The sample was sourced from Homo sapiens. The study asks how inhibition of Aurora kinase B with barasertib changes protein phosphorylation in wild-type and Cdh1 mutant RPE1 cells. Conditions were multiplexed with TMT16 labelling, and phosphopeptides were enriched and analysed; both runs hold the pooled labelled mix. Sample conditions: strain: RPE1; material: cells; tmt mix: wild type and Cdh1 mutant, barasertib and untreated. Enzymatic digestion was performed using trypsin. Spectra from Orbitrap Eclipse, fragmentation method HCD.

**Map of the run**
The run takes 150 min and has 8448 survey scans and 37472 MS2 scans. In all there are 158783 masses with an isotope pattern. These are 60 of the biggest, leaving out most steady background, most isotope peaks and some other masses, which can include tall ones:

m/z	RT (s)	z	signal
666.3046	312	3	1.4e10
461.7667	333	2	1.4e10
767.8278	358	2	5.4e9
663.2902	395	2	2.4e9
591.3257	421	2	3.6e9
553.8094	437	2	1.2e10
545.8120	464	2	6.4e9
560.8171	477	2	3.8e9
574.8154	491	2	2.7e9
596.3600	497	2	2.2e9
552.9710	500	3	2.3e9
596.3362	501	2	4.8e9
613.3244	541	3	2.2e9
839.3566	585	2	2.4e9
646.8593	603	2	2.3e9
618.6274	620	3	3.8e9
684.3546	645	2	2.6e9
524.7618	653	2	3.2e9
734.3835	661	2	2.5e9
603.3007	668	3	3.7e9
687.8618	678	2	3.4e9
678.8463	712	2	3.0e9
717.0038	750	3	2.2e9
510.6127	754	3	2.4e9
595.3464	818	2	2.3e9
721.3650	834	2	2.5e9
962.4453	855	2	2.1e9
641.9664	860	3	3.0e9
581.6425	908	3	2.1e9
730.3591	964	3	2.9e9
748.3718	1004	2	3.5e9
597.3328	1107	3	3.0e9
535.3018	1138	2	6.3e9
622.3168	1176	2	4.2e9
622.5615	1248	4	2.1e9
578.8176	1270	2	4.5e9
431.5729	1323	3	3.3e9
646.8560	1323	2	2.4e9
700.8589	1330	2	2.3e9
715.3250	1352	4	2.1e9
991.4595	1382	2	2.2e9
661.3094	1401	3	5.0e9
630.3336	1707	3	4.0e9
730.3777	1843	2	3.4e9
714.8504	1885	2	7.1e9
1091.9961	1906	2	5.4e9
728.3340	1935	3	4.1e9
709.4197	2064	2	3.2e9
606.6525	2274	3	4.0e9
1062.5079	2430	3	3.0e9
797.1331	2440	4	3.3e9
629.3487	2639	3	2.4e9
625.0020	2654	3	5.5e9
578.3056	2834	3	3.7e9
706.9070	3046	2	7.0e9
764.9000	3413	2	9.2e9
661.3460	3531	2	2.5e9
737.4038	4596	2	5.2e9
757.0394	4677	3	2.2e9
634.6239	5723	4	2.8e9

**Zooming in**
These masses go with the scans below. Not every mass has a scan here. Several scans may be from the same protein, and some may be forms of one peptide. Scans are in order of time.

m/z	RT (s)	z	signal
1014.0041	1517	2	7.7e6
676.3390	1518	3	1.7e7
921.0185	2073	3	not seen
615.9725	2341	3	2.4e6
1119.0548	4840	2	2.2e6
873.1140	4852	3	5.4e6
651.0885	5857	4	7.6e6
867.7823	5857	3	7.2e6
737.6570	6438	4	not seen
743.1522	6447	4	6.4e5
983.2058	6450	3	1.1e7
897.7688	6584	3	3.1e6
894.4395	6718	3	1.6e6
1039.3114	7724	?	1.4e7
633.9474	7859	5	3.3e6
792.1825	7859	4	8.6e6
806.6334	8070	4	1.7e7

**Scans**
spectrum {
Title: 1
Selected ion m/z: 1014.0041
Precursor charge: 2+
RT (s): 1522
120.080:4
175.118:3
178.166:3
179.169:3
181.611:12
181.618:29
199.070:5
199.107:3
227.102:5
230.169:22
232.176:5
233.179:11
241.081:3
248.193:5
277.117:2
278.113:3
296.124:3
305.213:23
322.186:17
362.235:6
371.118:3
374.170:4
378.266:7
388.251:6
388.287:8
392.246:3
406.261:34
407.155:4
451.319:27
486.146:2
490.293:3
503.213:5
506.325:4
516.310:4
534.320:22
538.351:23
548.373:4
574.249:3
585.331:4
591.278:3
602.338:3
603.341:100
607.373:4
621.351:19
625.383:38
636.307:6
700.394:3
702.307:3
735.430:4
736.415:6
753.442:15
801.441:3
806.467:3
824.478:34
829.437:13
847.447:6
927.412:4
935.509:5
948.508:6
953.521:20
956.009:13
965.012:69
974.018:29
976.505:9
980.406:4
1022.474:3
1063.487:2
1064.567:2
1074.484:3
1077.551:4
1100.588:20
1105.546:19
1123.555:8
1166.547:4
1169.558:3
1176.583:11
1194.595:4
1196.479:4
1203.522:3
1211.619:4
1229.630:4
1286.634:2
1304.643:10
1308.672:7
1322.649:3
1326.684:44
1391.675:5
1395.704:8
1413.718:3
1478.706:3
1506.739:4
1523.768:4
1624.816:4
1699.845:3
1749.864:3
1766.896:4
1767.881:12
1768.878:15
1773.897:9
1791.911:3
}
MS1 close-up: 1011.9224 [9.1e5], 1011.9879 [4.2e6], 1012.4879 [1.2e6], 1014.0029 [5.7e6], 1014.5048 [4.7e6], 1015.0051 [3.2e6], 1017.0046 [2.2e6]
Top hit: [+304.2071]-TQS[+79.9663]PEFEAQSSK[+304.2071] (prob. 0.99)
Fragment annotation:
120.080	immonium F
199.107	int PE-CO
227.102	int PE
277.117	int EF
305.213	intact tag
374.170	int PEF
378.266	a1
406.261	b1
451.319	y1
503.213	int PEFE
506.325	a2
516.310	b2-H2O
534.320	b2
538.351	y2
574.249	int PEFEA
603.341	b3-H3PO4
607.373	y3-H2O
625.383	y3
700.394	b4-H3PO4
702.307	int PEFEAQ
735.430	y4-H2O
736.415	y4-NH3
753.442	y4
806.467	y5-H2O
824.478	y5
829.437	b5-H3PO4
927.412	b5
935.509	y6-H2O
953.521	y6
965.012	precursor-H3PO4++
976.505	b6-H3PO4
1074.484	b6
1100.588	y7
1105.546	b7-H3PO4
1176.583	b8-H3PO4
1203.522	b7
1211.619	y8-H2O
1229.630	y8
1304.643	b9-H3PO4
1308.672	y9-H2O
1326.684	y9
1391.675	b10-H3PO4
1395.704	y10-H3PO4
1478.706	b11-H3PO4
1523.768	y11-H3PO4

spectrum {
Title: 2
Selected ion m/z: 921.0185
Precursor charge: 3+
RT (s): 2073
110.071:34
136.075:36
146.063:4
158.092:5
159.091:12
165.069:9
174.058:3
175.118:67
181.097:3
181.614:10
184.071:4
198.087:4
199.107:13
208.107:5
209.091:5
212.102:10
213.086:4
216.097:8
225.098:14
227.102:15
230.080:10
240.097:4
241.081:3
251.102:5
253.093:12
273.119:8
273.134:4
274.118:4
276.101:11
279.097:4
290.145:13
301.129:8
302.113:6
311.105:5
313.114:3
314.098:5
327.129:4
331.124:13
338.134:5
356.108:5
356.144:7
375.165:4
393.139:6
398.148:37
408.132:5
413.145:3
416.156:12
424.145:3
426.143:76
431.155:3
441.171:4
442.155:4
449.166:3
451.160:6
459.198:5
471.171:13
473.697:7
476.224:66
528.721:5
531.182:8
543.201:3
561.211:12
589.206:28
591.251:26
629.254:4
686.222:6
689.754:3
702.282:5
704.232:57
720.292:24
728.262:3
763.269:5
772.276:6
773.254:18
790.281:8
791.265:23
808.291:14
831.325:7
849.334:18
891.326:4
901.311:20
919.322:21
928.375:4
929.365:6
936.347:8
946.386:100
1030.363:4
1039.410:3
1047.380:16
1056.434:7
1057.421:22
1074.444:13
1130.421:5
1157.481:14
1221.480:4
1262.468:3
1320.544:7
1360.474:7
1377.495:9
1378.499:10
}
Top hit: [+42.0106]-MDHYDSQQTNDYM[+15.9949]QPEEDWDR (prob. 0.99)
Fragment annotation:
110.071	immonium H
136.075	immonium Y
146.063	a1
158.092	y1-NH3
159.091	immonium W
174.058	b1
175.118	y1
198.087	int SQ-H2O
199.107	int PE-CO
209.091	int PE-H2O
216.097	int SQ
225.098	int DH-CO
227.102	int PE
251.102	int YD-CO
253.093	int DH
273.119	y2-NH3
273.134	int HY-CO
274.118	int DW-CO
276.101	int M[+15.9949]Q
279.097	int YD
290.145	y2
301.129	int HY
302.113	int DW
311.105	int YM[+15.9949]
313.114	int DSQ-H2O
331.124	int DSQ
338.134	int PEE-H2O
356.144	int PEE
393.139	int NDY
398.148	a3
408.132	b3-H2O
413.145	int EDW-H2O
416.156	int DHY
426.143	b3
431.155	int EDW
451.160	b7-H2O++
459.198	y3-NH3
471.171	int PEED
473.697	y7++
476.224	y3
528.721	y8-H2O++
531.182	int DHYD
561.211	a4
589.206	b4
591.251	y4
686.222	b5-H2O
702.282	y5-H2O
704.232	b5
720.292	y5
763.269	a6
772.276	int PEEDWD
773.254	b6-H2O
791.265	b6
831.325	y6-H2O
849.334	y6
891.326	a7
901.311	b7-H2O
919.322	b7
928.375	y7-H2O
929.365	y7-NH3
946.386	y7
1030.363	b8-NH3
1047.380	b8
1056.434	y8-H2O
1057.421	y8-NH3
1074.444	y8
1130.421	b9-H2O
1157.481	y9-CH4SO
1221.480	y9
1262.468	b10
1320.544	y10-CH4SO
1360.474	b11-NH3
1377.495	b11
1378.499	b11 isotope

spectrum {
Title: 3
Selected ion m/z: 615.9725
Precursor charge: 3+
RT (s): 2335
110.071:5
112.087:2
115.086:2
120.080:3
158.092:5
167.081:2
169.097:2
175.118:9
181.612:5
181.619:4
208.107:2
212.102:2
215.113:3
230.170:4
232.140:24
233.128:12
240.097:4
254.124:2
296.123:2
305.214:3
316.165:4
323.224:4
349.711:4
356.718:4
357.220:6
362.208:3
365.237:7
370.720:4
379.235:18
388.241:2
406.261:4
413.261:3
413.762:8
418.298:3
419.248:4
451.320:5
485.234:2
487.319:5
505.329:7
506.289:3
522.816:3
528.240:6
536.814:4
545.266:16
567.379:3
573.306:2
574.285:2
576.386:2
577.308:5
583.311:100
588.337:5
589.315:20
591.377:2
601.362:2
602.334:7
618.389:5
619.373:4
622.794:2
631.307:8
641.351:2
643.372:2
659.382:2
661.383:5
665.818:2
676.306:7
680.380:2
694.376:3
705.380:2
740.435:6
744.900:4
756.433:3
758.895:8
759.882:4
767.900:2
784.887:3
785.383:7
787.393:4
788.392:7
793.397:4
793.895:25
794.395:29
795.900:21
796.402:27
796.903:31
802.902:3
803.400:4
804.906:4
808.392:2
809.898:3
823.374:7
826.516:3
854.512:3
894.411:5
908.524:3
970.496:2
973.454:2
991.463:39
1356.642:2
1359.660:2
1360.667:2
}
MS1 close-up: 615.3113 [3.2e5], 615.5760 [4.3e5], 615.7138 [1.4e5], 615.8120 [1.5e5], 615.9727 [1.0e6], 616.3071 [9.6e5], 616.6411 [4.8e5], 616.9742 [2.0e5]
Top hit: [+304.2071]-LS[+79.9663]NRPAFMPSEGR (prob. 0.99)
Fragment annotation:
112.087	immonium R-NH3
120.080	immonium F
158.092	y1-NH3
169.097	int PA
175.118	y1
215.113	y2-NH3
232.140	y2
305.214	intact tag
316.165	int PAF
379.235	b4-H3PO4++
418.298	b1
487.319	b2-H3PO4
528.240	y5-NH3
536.814	b7-H3PO4++
545.266	y5
574.285	y10++
583.311	precursor-H3PO4+++
601.362	b3-H3PO4
602.334	b8-H3PO4++
622.794	y11-NH3++
631.307	y11++
665.818	y12-H3PO4++
676.306	y6
694.376	b10-H3PO4++
758.895	b11-H3PO4++
823.374	y7
854.512	b5-H3PO4
894.411	y8
973.454	y9-H2O
991.463	y9

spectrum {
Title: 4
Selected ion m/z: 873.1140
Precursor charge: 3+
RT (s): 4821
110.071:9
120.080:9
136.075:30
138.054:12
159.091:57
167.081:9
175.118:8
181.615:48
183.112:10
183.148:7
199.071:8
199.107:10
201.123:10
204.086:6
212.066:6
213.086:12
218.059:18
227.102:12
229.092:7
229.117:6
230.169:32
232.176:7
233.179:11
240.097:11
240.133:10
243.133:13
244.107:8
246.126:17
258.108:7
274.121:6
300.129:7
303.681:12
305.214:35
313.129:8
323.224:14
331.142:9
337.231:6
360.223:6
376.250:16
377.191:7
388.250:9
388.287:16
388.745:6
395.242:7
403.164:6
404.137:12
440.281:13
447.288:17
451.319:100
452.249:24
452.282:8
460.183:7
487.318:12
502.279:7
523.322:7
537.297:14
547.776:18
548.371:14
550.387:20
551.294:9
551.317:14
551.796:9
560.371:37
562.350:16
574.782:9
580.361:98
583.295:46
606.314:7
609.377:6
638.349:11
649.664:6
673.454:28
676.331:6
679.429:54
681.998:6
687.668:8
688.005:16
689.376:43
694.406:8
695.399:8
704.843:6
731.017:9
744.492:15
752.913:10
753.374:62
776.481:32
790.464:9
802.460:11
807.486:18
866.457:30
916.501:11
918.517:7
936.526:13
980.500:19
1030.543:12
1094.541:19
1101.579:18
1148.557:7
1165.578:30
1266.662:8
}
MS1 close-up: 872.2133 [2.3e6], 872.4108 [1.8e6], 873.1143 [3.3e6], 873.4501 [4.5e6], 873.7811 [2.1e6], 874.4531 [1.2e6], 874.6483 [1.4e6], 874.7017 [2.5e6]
Top hit: [+304.2071]-M[+15.9949]VSDINNAWGC[+57.0215]LEQVEK[+304.2071] (prob. 0.99)
Fragment annotation:
159.091	immonium W
300.129	int NNA
305.214	intact tag
331.142	int GC[+57.0215]L
395.242	y4-H2O++
403.164	int C[+57.0215]LE
404.137	int WGC[+57.0215]
451.319	y1
452.249	b1
460.183	int GC[+57.0215]LE
487.318	b2-CH4SO
523.322	a2
551.317	b2
562.350	y2-H2O
580.361	y2
638.349	b3
679.429	y3
689.376	b4-CH4SO
753.374	b4
790.464	y4-NH3
802.460	b5-CH4SO
807.486	y4
866.457	b5
916.501	b6-CH4SO
918.517	y5-H2O
936.526	y5
980.500	b6
1030.543	b7-CH4SO
1094.541	b7
1101.579	b8-CH4SO
1148.557	b8-NH3
1165.578	b8
1266.662	y8

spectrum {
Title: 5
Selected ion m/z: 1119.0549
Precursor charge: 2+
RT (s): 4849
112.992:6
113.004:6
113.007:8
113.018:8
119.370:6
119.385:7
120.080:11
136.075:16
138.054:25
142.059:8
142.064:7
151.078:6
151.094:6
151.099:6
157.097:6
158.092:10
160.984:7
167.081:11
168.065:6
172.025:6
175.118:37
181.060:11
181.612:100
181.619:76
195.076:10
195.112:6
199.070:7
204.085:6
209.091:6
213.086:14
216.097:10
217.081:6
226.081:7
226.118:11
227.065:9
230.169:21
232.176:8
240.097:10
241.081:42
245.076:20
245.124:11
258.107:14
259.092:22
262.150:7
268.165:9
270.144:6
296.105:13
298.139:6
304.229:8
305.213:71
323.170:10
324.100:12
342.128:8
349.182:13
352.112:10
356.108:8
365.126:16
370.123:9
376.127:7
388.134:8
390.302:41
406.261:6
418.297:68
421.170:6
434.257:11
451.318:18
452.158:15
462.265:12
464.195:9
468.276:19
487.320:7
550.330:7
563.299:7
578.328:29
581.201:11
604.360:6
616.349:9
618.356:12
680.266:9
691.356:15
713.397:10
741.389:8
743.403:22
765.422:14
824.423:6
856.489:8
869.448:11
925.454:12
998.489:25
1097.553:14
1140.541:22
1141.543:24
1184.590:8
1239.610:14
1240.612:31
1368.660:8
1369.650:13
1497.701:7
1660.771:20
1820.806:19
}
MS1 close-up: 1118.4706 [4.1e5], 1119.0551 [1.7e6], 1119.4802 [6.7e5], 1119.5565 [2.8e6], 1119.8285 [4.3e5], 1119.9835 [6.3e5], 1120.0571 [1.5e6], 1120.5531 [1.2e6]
Top hit: [+304.2071]-IC[+57.0215]YQEVSQC[+57.0215]FGVLSSR (prob. 0.99)
Fragment annotation:
120.080	immonium F
136.075	immonium Y
158.092	y1-NH3
175.118	y1
245.124	y2-NH3
262.150	y2
305.213	intact tag
349.182	y3
365.126	int C[+57.0215]FG
376.127	int SQC[+57.0215]
390.302	a1
418.297	b1
421.170	int YQE
452.158	int C[+57.0215]YQ
462.265	y4
464.195	int C[+57.0215]FGV
550.330	a2
578.328	b2
581.201	int C[+57.0215]YQE
618.356	y6
713.397	a3
741.389	b3
765.422	y7
869.448	b4
925.454	y8
998.489	b5
1097.553	b6
1140.541	y10
1141.543	y10 isotope
1184.590	b7
1239.610	y11
1368.660	y12

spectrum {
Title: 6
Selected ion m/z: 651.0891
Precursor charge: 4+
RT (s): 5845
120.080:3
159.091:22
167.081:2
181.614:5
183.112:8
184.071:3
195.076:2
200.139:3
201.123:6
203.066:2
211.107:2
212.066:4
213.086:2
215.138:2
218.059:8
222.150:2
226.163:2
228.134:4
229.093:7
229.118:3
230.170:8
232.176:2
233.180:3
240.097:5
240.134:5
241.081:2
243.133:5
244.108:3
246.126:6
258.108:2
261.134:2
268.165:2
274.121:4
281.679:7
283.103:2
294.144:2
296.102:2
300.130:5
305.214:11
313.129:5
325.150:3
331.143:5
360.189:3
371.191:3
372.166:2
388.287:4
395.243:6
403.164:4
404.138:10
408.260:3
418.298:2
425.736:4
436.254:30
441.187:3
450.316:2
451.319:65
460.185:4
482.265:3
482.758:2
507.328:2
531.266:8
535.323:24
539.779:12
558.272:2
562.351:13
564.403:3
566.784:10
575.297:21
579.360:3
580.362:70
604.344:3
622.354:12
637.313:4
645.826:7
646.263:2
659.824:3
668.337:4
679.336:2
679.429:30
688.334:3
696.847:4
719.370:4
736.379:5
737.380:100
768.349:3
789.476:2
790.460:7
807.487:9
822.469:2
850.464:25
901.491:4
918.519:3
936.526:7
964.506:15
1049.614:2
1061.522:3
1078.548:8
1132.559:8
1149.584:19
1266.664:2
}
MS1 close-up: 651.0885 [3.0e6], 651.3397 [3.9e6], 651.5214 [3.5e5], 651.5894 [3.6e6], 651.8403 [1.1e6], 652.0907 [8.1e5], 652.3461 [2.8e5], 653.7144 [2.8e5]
Against scan 4, the neutral mass is about 15.99 Da lighter. Shared peaks include scan 4's y1, y2, y3, y4, y5 and y8. Shifted by that mass: scan 4's b1 to 436.254, b2 to 535.323, b3 to 622.354, b4 to 737.380, b5 to 850.464.
Top hit: [+304.2071]-MVSDINNAWGC[+57.0215]LEQVEK[+304.2071] (prob. 0.99)
Fragment annotation:
159.091	immonium W
200.139	int IN-CO
201.123	int DI-CO
203.066	int SD
215.138	int LE-CO
218.059	int GC[+57.0215]
226.163	y1++
228.134	int IN
229.093	int NN
229.118	int DI
240.097	int EQ-H2O
243.133	int LE
244.108	int WG
246.126	int C[+57.0215]L-CO
258.108	int EQ
274.121	int C[+57.0215]L
281.679	y2-H2O++
300.130	int NNA
305.214	intact tag
331.143	int GC[+57.0215]L
371.191	int LEQ
372.166	int NAW
395.243	y4-H2O++
403.164	int C[+57.0215]LE
404.138	int WGC[+57.0215]
408.260	a1
436.254	b1
451.319	y1
460.185	int GC[+57.0215]LE
507.328	a2
535.323	b2
562.351	y2-H2O
580.362	y2
604.344	b3-H2O
622.354	b3
679.429	y3
719.370	b4-H2O
737.380	b4
789.476	y4-H2O
790.460	y4-NH3
807.487	y4
822.469	a5
850.464	b5
918.519	y5-H2O
936.526	y5
964.506	b6
1049.614	y6
1061.522	b7-NH3
1078.548	b7
1132.559	b8-NH3
1149.584	b8
1266.664	y8

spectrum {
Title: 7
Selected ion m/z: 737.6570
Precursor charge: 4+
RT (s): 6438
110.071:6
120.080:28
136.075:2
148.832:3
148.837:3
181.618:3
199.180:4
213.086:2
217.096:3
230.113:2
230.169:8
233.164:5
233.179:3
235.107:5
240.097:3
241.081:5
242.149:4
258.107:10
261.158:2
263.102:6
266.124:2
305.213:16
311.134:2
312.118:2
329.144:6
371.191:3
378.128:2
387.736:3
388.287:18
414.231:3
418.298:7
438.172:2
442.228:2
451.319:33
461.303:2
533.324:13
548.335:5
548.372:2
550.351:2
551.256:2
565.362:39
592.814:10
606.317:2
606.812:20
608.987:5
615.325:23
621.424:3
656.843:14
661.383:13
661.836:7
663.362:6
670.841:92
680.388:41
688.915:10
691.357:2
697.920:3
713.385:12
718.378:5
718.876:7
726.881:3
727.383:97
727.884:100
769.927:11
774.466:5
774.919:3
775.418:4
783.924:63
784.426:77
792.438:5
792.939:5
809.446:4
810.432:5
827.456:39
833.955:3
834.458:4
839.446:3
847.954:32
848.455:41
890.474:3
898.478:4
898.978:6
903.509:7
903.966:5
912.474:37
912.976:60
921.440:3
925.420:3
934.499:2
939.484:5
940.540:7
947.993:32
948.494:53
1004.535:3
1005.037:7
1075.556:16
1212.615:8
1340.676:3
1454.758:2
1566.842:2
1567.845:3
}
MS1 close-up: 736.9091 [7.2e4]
Top hit: [+304.2071]-IDQLEGDHQLIQEALIFDNK[+304.2071] (prob. 0.99)
Fragment annotation:
110.071	immonium H
120.080	immonium F
230.113	int QE-CO
233.164	int IF-CO
235.107	int FD-CO
240.097	int QE-H2O
242.149	int QL
258.107	int QE
261.158	int IF
263.102	int FD
266.124	int HQ
305.213	intact tag
311.134	int QEA-H2O
329.144	int QEA
371.191	int QLE
414.231	y4++
418.298	b1
438.172	int GDHQ
442.228	int IQEA
451.319	y1
533.324	b2
548.335	y2-NH3
565.362	y2
606.812	b8++
661.383	b3
661.836	b9-H2O++
663.362	y14+++
670.841	b9++
680.388	y3
718.378	b10-H2O++
718.876	b10-NH3++
727.383	b10++
727.884	b10++ isotope
774.466	b4
774.919	b11-H2O++
775.418	b11-NH3++
783.924	b11++
784.426	b11++ isotope
809.446	y4-H2O
810.432	y4-NH3
827.456	y4
839.446	b12-NH3++
847.954	b12++
848.455	b12++ isotope
903.509	b5
903.966	b13-NH3++
912.474	b13++
912.976	b13++ isotope
939.484	b14-NH3++
940.540	y5
947.993	b14++
948.494	b14++ isotope
1004.535	b15++
1075.556	b7
1212.615	b8
1340.676	b9
1566.842	b11
1567.845	b11 isotope

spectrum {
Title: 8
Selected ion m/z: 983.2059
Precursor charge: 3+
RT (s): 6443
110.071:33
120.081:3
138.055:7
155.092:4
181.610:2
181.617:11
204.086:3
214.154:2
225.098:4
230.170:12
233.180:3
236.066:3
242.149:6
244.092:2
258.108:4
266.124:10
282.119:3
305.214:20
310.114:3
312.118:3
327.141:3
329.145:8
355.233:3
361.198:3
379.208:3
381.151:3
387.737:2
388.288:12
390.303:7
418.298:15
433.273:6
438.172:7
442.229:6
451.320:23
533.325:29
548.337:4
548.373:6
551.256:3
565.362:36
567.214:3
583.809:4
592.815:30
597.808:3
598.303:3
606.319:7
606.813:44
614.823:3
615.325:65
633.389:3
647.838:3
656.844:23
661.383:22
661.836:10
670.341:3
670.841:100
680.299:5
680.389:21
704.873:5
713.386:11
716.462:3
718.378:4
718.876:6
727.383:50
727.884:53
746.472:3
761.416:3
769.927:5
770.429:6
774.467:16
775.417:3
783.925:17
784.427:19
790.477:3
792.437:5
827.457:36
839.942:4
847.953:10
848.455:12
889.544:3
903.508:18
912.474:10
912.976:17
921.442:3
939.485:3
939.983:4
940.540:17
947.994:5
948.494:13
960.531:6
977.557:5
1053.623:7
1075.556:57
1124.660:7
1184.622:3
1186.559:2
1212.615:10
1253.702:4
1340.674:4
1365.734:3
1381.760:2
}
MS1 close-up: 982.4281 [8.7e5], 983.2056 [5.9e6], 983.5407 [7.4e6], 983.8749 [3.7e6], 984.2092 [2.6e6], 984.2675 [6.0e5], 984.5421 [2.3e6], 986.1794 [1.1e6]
The same neutral mass as scan 7, at another charge and at about the same time. Shared peaks include that scan's b12++, b13++, b14++, y1, y2, y3, y4 and y5.
Top hit: [+304.2071]-IDQLEGDHQLIQEALIFDNK[+304.2071] (prob. 0.99)
Fragment annotation:
110.071	immonium H
120.081	immonium F
214.154	int QL-CO
242.149	int QL
244.092	int DQ
258.108	int QE
266.124	int HQ
305.214	intact tag
310.114	int GDH
329.145	int QEA
355.233	int QLI
379.208	int HQL
381.151	int DHQ
390.303	a1
418.298	b1
438.172	int GDHQ
442.229	int IQEA
451.320	y1
533.325	b2
548.337	y2-NH3
565.362	y2
597.808	b8-H2O++
598.303	b8-NH3++
606.813	b8++
633.389	a3
661.383	b3
661.836	b9-H2O++
670.841	b9++
680.389	y3
718.378	b10-H2O++
718.876	b10-NH3++
727.383	b10++
727.884	b10++ isotope
746.472	a4
774.467	b4
775.417	b11-NH3++
783.925	b11++
784.427	b11++ isotope
827.457	y4
847.953	b12++
848.455	b12++ isotope
903.508	b5
912.474	b13++
912.976	b13++ isotope
939.485	b14-NH3++
939.983	b14-NH3++ isotope
940.540	y5
947.994	b14++
960.531	b6
1053.623	y6
1075.556	b7
1124.660	y7
1184.622	a8
1212.615	b8
1253.702	y8
1340.674	b9
1381.760	y9

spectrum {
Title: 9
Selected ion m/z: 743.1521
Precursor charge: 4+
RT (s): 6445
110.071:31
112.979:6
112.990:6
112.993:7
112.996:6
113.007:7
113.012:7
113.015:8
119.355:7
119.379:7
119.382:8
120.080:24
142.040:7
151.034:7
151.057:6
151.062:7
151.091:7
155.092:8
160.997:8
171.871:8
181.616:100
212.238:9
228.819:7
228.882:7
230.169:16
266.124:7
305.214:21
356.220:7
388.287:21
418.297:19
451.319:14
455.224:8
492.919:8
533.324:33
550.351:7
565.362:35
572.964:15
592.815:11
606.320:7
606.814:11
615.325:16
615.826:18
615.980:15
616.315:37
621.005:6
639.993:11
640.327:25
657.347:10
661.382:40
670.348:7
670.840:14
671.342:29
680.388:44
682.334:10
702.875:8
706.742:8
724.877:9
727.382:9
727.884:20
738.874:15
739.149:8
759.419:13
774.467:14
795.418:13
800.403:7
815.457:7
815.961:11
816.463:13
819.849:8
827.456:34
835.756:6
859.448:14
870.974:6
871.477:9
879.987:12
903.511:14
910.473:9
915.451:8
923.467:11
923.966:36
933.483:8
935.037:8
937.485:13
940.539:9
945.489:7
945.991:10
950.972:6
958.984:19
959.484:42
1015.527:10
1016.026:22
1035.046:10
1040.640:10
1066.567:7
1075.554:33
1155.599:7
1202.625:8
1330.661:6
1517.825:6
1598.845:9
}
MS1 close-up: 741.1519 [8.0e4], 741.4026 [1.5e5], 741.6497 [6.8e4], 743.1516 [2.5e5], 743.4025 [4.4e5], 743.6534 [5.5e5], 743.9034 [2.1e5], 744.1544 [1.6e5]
Compared with scan 7, the neutral mass is about 21.98 Da heavier. Recurring here: that scan's b8++, b9++, b10++, y1, y2, y3, y4 and y5. Shifted by that mass, divided by the ion's charge: that scan's b13++ to 923.467, b14++ to 958.984, b15++ to 1015.527.
Top hit: [+304.2071]-IDQLEGDHQLIQEALIFDNK[+304.2071] + a sodium ion in place of a proton (+21.982 Da) (site open) (prob. 0.90)
Fragment annotation:
110.071	immonium H
120.080	immonium F
305.214	intact tag
418.297	b1
451.319	y1
533.324	b2
565.362	y2
606.814	b8++
661.382	b3
670.840	b9++
680.388	y3
727.382	b10++
774.467	b4
815.457	y11++
815.961	y11++ isotope
816.463	y11++ 2nd isotope
827.456	y4
870.974	y12-NH3++
871.477	y12-NH3++ isotope
903.511	b5
923.467	b13++
940.539	y5
958.984	b14++
959.484	b14++ isotope
1015.527	b15++
1016.026	b15++ isotope
1075.554	b7

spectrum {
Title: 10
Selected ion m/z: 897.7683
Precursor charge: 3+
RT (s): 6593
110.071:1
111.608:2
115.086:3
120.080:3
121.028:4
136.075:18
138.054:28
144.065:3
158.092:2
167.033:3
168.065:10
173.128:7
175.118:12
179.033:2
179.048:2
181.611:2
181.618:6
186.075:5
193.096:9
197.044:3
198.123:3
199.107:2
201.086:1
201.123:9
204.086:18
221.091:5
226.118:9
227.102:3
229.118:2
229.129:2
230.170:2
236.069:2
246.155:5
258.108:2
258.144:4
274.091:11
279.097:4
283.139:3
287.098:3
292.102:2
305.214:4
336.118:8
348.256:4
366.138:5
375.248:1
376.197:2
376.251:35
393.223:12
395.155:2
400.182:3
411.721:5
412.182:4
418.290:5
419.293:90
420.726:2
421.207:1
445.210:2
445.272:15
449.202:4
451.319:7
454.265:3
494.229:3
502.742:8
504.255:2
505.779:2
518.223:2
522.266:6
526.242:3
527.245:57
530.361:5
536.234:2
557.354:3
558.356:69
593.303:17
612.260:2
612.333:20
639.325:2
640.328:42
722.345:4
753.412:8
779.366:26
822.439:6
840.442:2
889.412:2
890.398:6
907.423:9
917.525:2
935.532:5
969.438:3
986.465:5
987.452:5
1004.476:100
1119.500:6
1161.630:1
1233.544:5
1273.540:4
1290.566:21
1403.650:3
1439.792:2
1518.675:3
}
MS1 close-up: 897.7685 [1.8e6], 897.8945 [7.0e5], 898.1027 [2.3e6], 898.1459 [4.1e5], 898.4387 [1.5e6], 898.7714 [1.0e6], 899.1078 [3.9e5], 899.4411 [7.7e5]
Top hit: [+304.2071]-AC[+47.9847]LISLGYDIGNDPQGEAEFAR (prob. 0.90)
Fragment annotation:
120.080	immonium F
136.075	immonium Y
158.092	y1-NH3
173.128	int IS-CO
175.118	y1
193.096	int GY-CO
198.123	int PQ-CO
201.086	int EA
201.123	int IS
221.091	int GY
226.118	int PQ
229.118	int DI
229.129	y2-NH3
246.155	y2
258.108	int GEA
258.144	int SLG
279.097	int YD
283.139	int PQG
287.098	int GND
305.214	intact tag
336.118	int GYD
348.256	a1
376.197	y3-NH3
376.251	b1
393.223	y3
400.182	int DIGN
412.182	int PQGE
421.207	int SLGY
445.210	y8-H2O++
449.202	int LGYD
494.229	y9-NH3++
502.742	y9++
504.255	y4-H2O
522.266	y4
527.245	b2
593.303	y5
612.260	int PQGEAE
612.333	a3
640.328	b3
722.345	y6
753.412	b4
779.366	y7
822.439	b5-H2O
840.442	b5
889.412	y8-H2O
890.398	y8-NH3
907.423	y8
986.465	y9-H2O
987.452	y9-NH3
1004.476	y9
1119.500	y10
1233.544	y11
1273.540	y12-NH3
1290.566	y12
1403.650	y13
1518.675	y14

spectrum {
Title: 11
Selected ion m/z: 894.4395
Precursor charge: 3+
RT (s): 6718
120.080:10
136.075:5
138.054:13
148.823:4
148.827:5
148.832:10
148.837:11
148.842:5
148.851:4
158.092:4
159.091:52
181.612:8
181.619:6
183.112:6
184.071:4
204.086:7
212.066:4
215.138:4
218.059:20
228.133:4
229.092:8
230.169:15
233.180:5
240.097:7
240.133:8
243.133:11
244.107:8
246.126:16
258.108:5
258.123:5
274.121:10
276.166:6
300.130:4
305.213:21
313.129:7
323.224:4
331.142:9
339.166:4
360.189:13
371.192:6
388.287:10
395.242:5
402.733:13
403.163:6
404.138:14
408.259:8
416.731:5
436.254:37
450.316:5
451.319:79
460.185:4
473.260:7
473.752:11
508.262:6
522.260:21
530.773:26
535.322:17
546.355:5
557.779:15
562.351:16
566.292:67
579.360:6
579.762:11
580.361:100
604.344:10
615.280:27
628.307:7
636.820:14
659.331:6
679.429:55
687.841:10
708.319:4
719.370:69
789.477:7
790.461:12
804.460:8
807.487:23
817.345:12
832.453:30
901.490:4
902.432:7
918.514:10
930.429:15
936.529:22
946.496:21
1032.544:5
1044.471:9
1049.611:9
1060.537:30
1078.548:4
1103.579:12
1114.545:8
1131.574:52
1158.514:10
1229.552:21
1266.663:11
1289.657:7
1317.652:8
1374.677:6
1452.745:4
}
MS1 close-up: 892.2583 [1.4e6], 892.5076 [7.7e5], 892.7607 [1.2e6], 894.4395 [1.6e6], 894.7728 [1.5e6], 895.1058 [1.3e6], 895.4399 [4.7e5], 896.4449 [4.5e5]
Compared with scan 6, this peptide measures about 79.97 Da heavier. The peaks in common include that scan's b2, y1, y2, y3, y4, y5, y6 and y8. Shifted by that mass: scan 6's b4 to 817.345, b5 to 930.429, b6 to 1044.471, b7 to 1158.514, b8 to 1229.552.
Top hit: [+304.2071]-MVS[+79.9663]DINNAWGC[+57.0215]LEQVEK[+304.2071] (prob. 0.99)
Fragment annotation:
159.091	immonium W
215.138	int LE-CO
218.059	int GC[+57.0215]
228.133	int IN
229.092	int NN
240.097	int EQ-H2O
243.133	int LE
244.107	int WG
246.126	int C[+57.0215]L-CO
258.108	int EQ
258.123	int AW
274.121	int C[+57.0215]L
300.130	int NNA
305.213	intact tag
331.142	int GC[+57.0215]L
371.192	int LEQ
395.242	y4-H2O++
403.163	int C[+57.0215]LE
404.138	int WGC[+57.0215]
408.259	a1
436.254	b1
451.319	y1
460.185	int GC[+57.0215]LE
535.322	b2
562.351	y2-H2O
580.361	y2
604.344	b3-H3PO4
679.429	y3
719.370	b4-H3PO4
789.477	y4-H2O
790.461	y4-NH3
807.487	y4
817.345	b4
832.453	b5-H3PO4
902.432	a5
918.514	y5-H2O
930.429	b5
936.529	y5
946.496	b6-H3PO4
1044.471	b6
1049.611	y6
1060.537	b7-H3PO4
1131.574	b8-H3PO4
1158.514	b7
1229.552	b8
1266.663	y8
1317.652	b9-H3PO4
1374.677	b10-H3PO4
1452.745	y9

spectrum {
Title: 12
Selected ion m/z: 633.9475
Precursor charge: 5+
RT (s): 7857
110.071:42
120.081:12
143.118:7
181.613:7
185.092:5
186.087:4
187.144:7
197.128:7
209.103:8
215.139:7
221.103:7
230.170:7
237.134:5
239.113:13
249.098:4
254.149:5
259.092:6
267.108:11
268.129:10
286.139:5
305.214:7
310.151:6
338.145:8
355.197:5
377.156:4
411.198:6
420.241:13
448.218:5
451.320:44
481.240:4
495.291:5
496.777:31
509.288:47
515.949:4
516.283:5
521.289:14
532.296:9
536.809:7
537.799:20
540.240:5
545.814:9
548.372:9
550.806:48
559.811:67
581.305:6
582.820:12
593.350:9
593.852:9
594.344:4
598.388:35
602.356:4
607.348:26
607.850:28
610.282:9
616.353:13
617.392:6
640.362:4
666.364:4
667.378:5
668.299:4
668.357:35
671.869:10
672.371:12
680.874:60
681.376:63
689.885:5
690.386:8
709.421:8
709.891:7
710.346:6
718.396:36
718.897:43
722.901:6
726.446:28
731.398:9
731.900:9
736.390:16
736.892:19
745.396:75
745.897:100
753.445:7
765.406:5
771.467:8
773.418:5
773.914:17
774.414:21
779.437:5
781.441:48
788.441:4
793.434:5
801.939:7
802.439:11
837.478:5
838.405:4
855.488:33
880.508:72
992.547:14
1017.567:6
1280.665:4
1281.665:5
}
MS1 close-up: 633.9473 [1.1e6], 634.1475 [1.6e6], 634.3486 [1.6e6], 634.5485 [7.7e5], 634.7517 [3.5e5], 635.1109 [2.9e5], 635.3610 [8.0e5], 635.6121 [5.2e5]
Top hit: [+304.2071]-DTFIVHTIEEIQGLTTAHEQFK[+304.2071] (prob. 0.99)
Fragment annotation:
110.071	immonium H
120.081	immonium F
186.087	int QG
187.144	int TI-CO
197.128	int TI-H2O
209.103	int AH
215.139	int TI
221.103	int HT-H2O
237.134	int VH
239.113	int HT
249.098	int HE-H2O
259.092	int EE
267.108	int HE
305.214	intact tag
310.151	int TAH
338.145	int AHE
355.197	y6+++
411.198	int TTAH
420.241	b1
451.320	y1
481.240	int HTIE
496.777	y5++
509.288	b6++
521.289	b2
532.296	y6++
550.806	b7-H2O++
559.811	b7++
582.820	y7++
598.388	y2
607.348	b8-H2O++
607.850	b8-H2O++ isotope
616.353	b8++
640.362	a3
668.357	b3
671.869	b9-H2O++
672.371	b9-H2O++ isotope
680.874	b9++
681.376	y9-NH3++
689.885	y9++
690.386	y9++ isotope
709.421	y3-NH3
718.396	y10++
718.897	y10++ isotope
726.446	y3
736.390	b10-H2O++
736.892	b10-H2O++ isotope
745.396	b10++
745.897	b10++ isotope
753.445	a4
773.418	y11-H2O++
773.914	y11-NH3++
774.414	y11-NH3++ isotope
781.441	b4
801.939	b11++
802.439	b11++ isotope
837.478	y4-H2O
855.488	y4
880.508	b5
992.547	y5
1017.567	b6

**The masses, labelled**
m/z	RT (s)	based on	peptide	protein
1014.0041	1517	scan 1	[+304.2071]-TQS[+79.9663]PEFEAQSSK[+304.2071]	ZNF768
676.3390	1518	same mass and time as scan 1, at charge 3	[+304.2071]-TQS[+79.9663]PEFEAQSSK[+304.2071]	ZNF768
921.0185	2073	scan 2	[+42.0106]-MDHYDSQQTNDYM[+15.9949]QPEEDWDR	ACTN1
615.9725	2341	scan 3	[+304.2071]-LS[+79.9663]NRPAFMPSEGR	ACTN1
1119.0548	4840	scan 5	[+304.2071]-IC[+57.0215]YQEVSQC[+57.0215]FGVLSSR	DDB1
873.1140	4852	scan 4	[+304.2071]-M[+15.9949]VSDINNAWGC[+57.0215]LEQVEK[+304.2071]	ACTN1
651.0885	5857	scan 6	[+304.2071]-MVSDINNAWGC[+57.0215]LEQVEK[+304.2071]	ACTN1
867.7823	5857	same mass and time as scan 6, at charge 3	[+304.2071]-MVSDINNAWGC[+57.0215]LEQVEK[+304.2071]	ACTN1
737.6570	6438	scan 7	[+304.2071]-IDQLEGDHQLIQEALIFDNK[+304.2071]	ACTN1
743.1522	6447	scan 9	[+304.2071]-IDQLEGDHQLIQEALIFDNK[+304.2071] with a sodium ion in place of a proton (+21.982 Da); the site is not settled	ACTN1
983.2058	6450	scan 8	[+304.2071]-IDQLEGDHQLIQEALIFDNK[+304.2071]	ACTN1
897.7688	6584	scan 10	[+304.2071]-AC[+47.9847]LISLGYDIGNDPQGEAEFAR	ACTN1
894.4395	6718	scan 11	[+304.2071]-MVS[+79.9663]DINNAWGC[+57.0215]LEQVEK[+304.2071]	ACTN1
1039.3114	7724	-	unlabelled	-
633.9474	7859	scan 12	[+304.2071]-DTFIVHTIEEIQGLTTAHEQFK[+304.2071]	ACTN1
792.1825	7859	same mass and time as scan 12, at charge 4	[+304.2071]-DTFIVHTIEEIQGLTTAHEQFK[+304.2071]	ACTN1
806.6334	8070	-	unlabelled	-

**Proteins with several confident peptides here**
- Scans 2, 3, 4, 6, 7, 8, 9, 10, 11 and 12: 6 peptides of Alpha-actinin-1 (ACTN1, P12814). These scans cover residues 1-21, 347-376, 534-555, 685-704 and 773-794 of its 892 residues.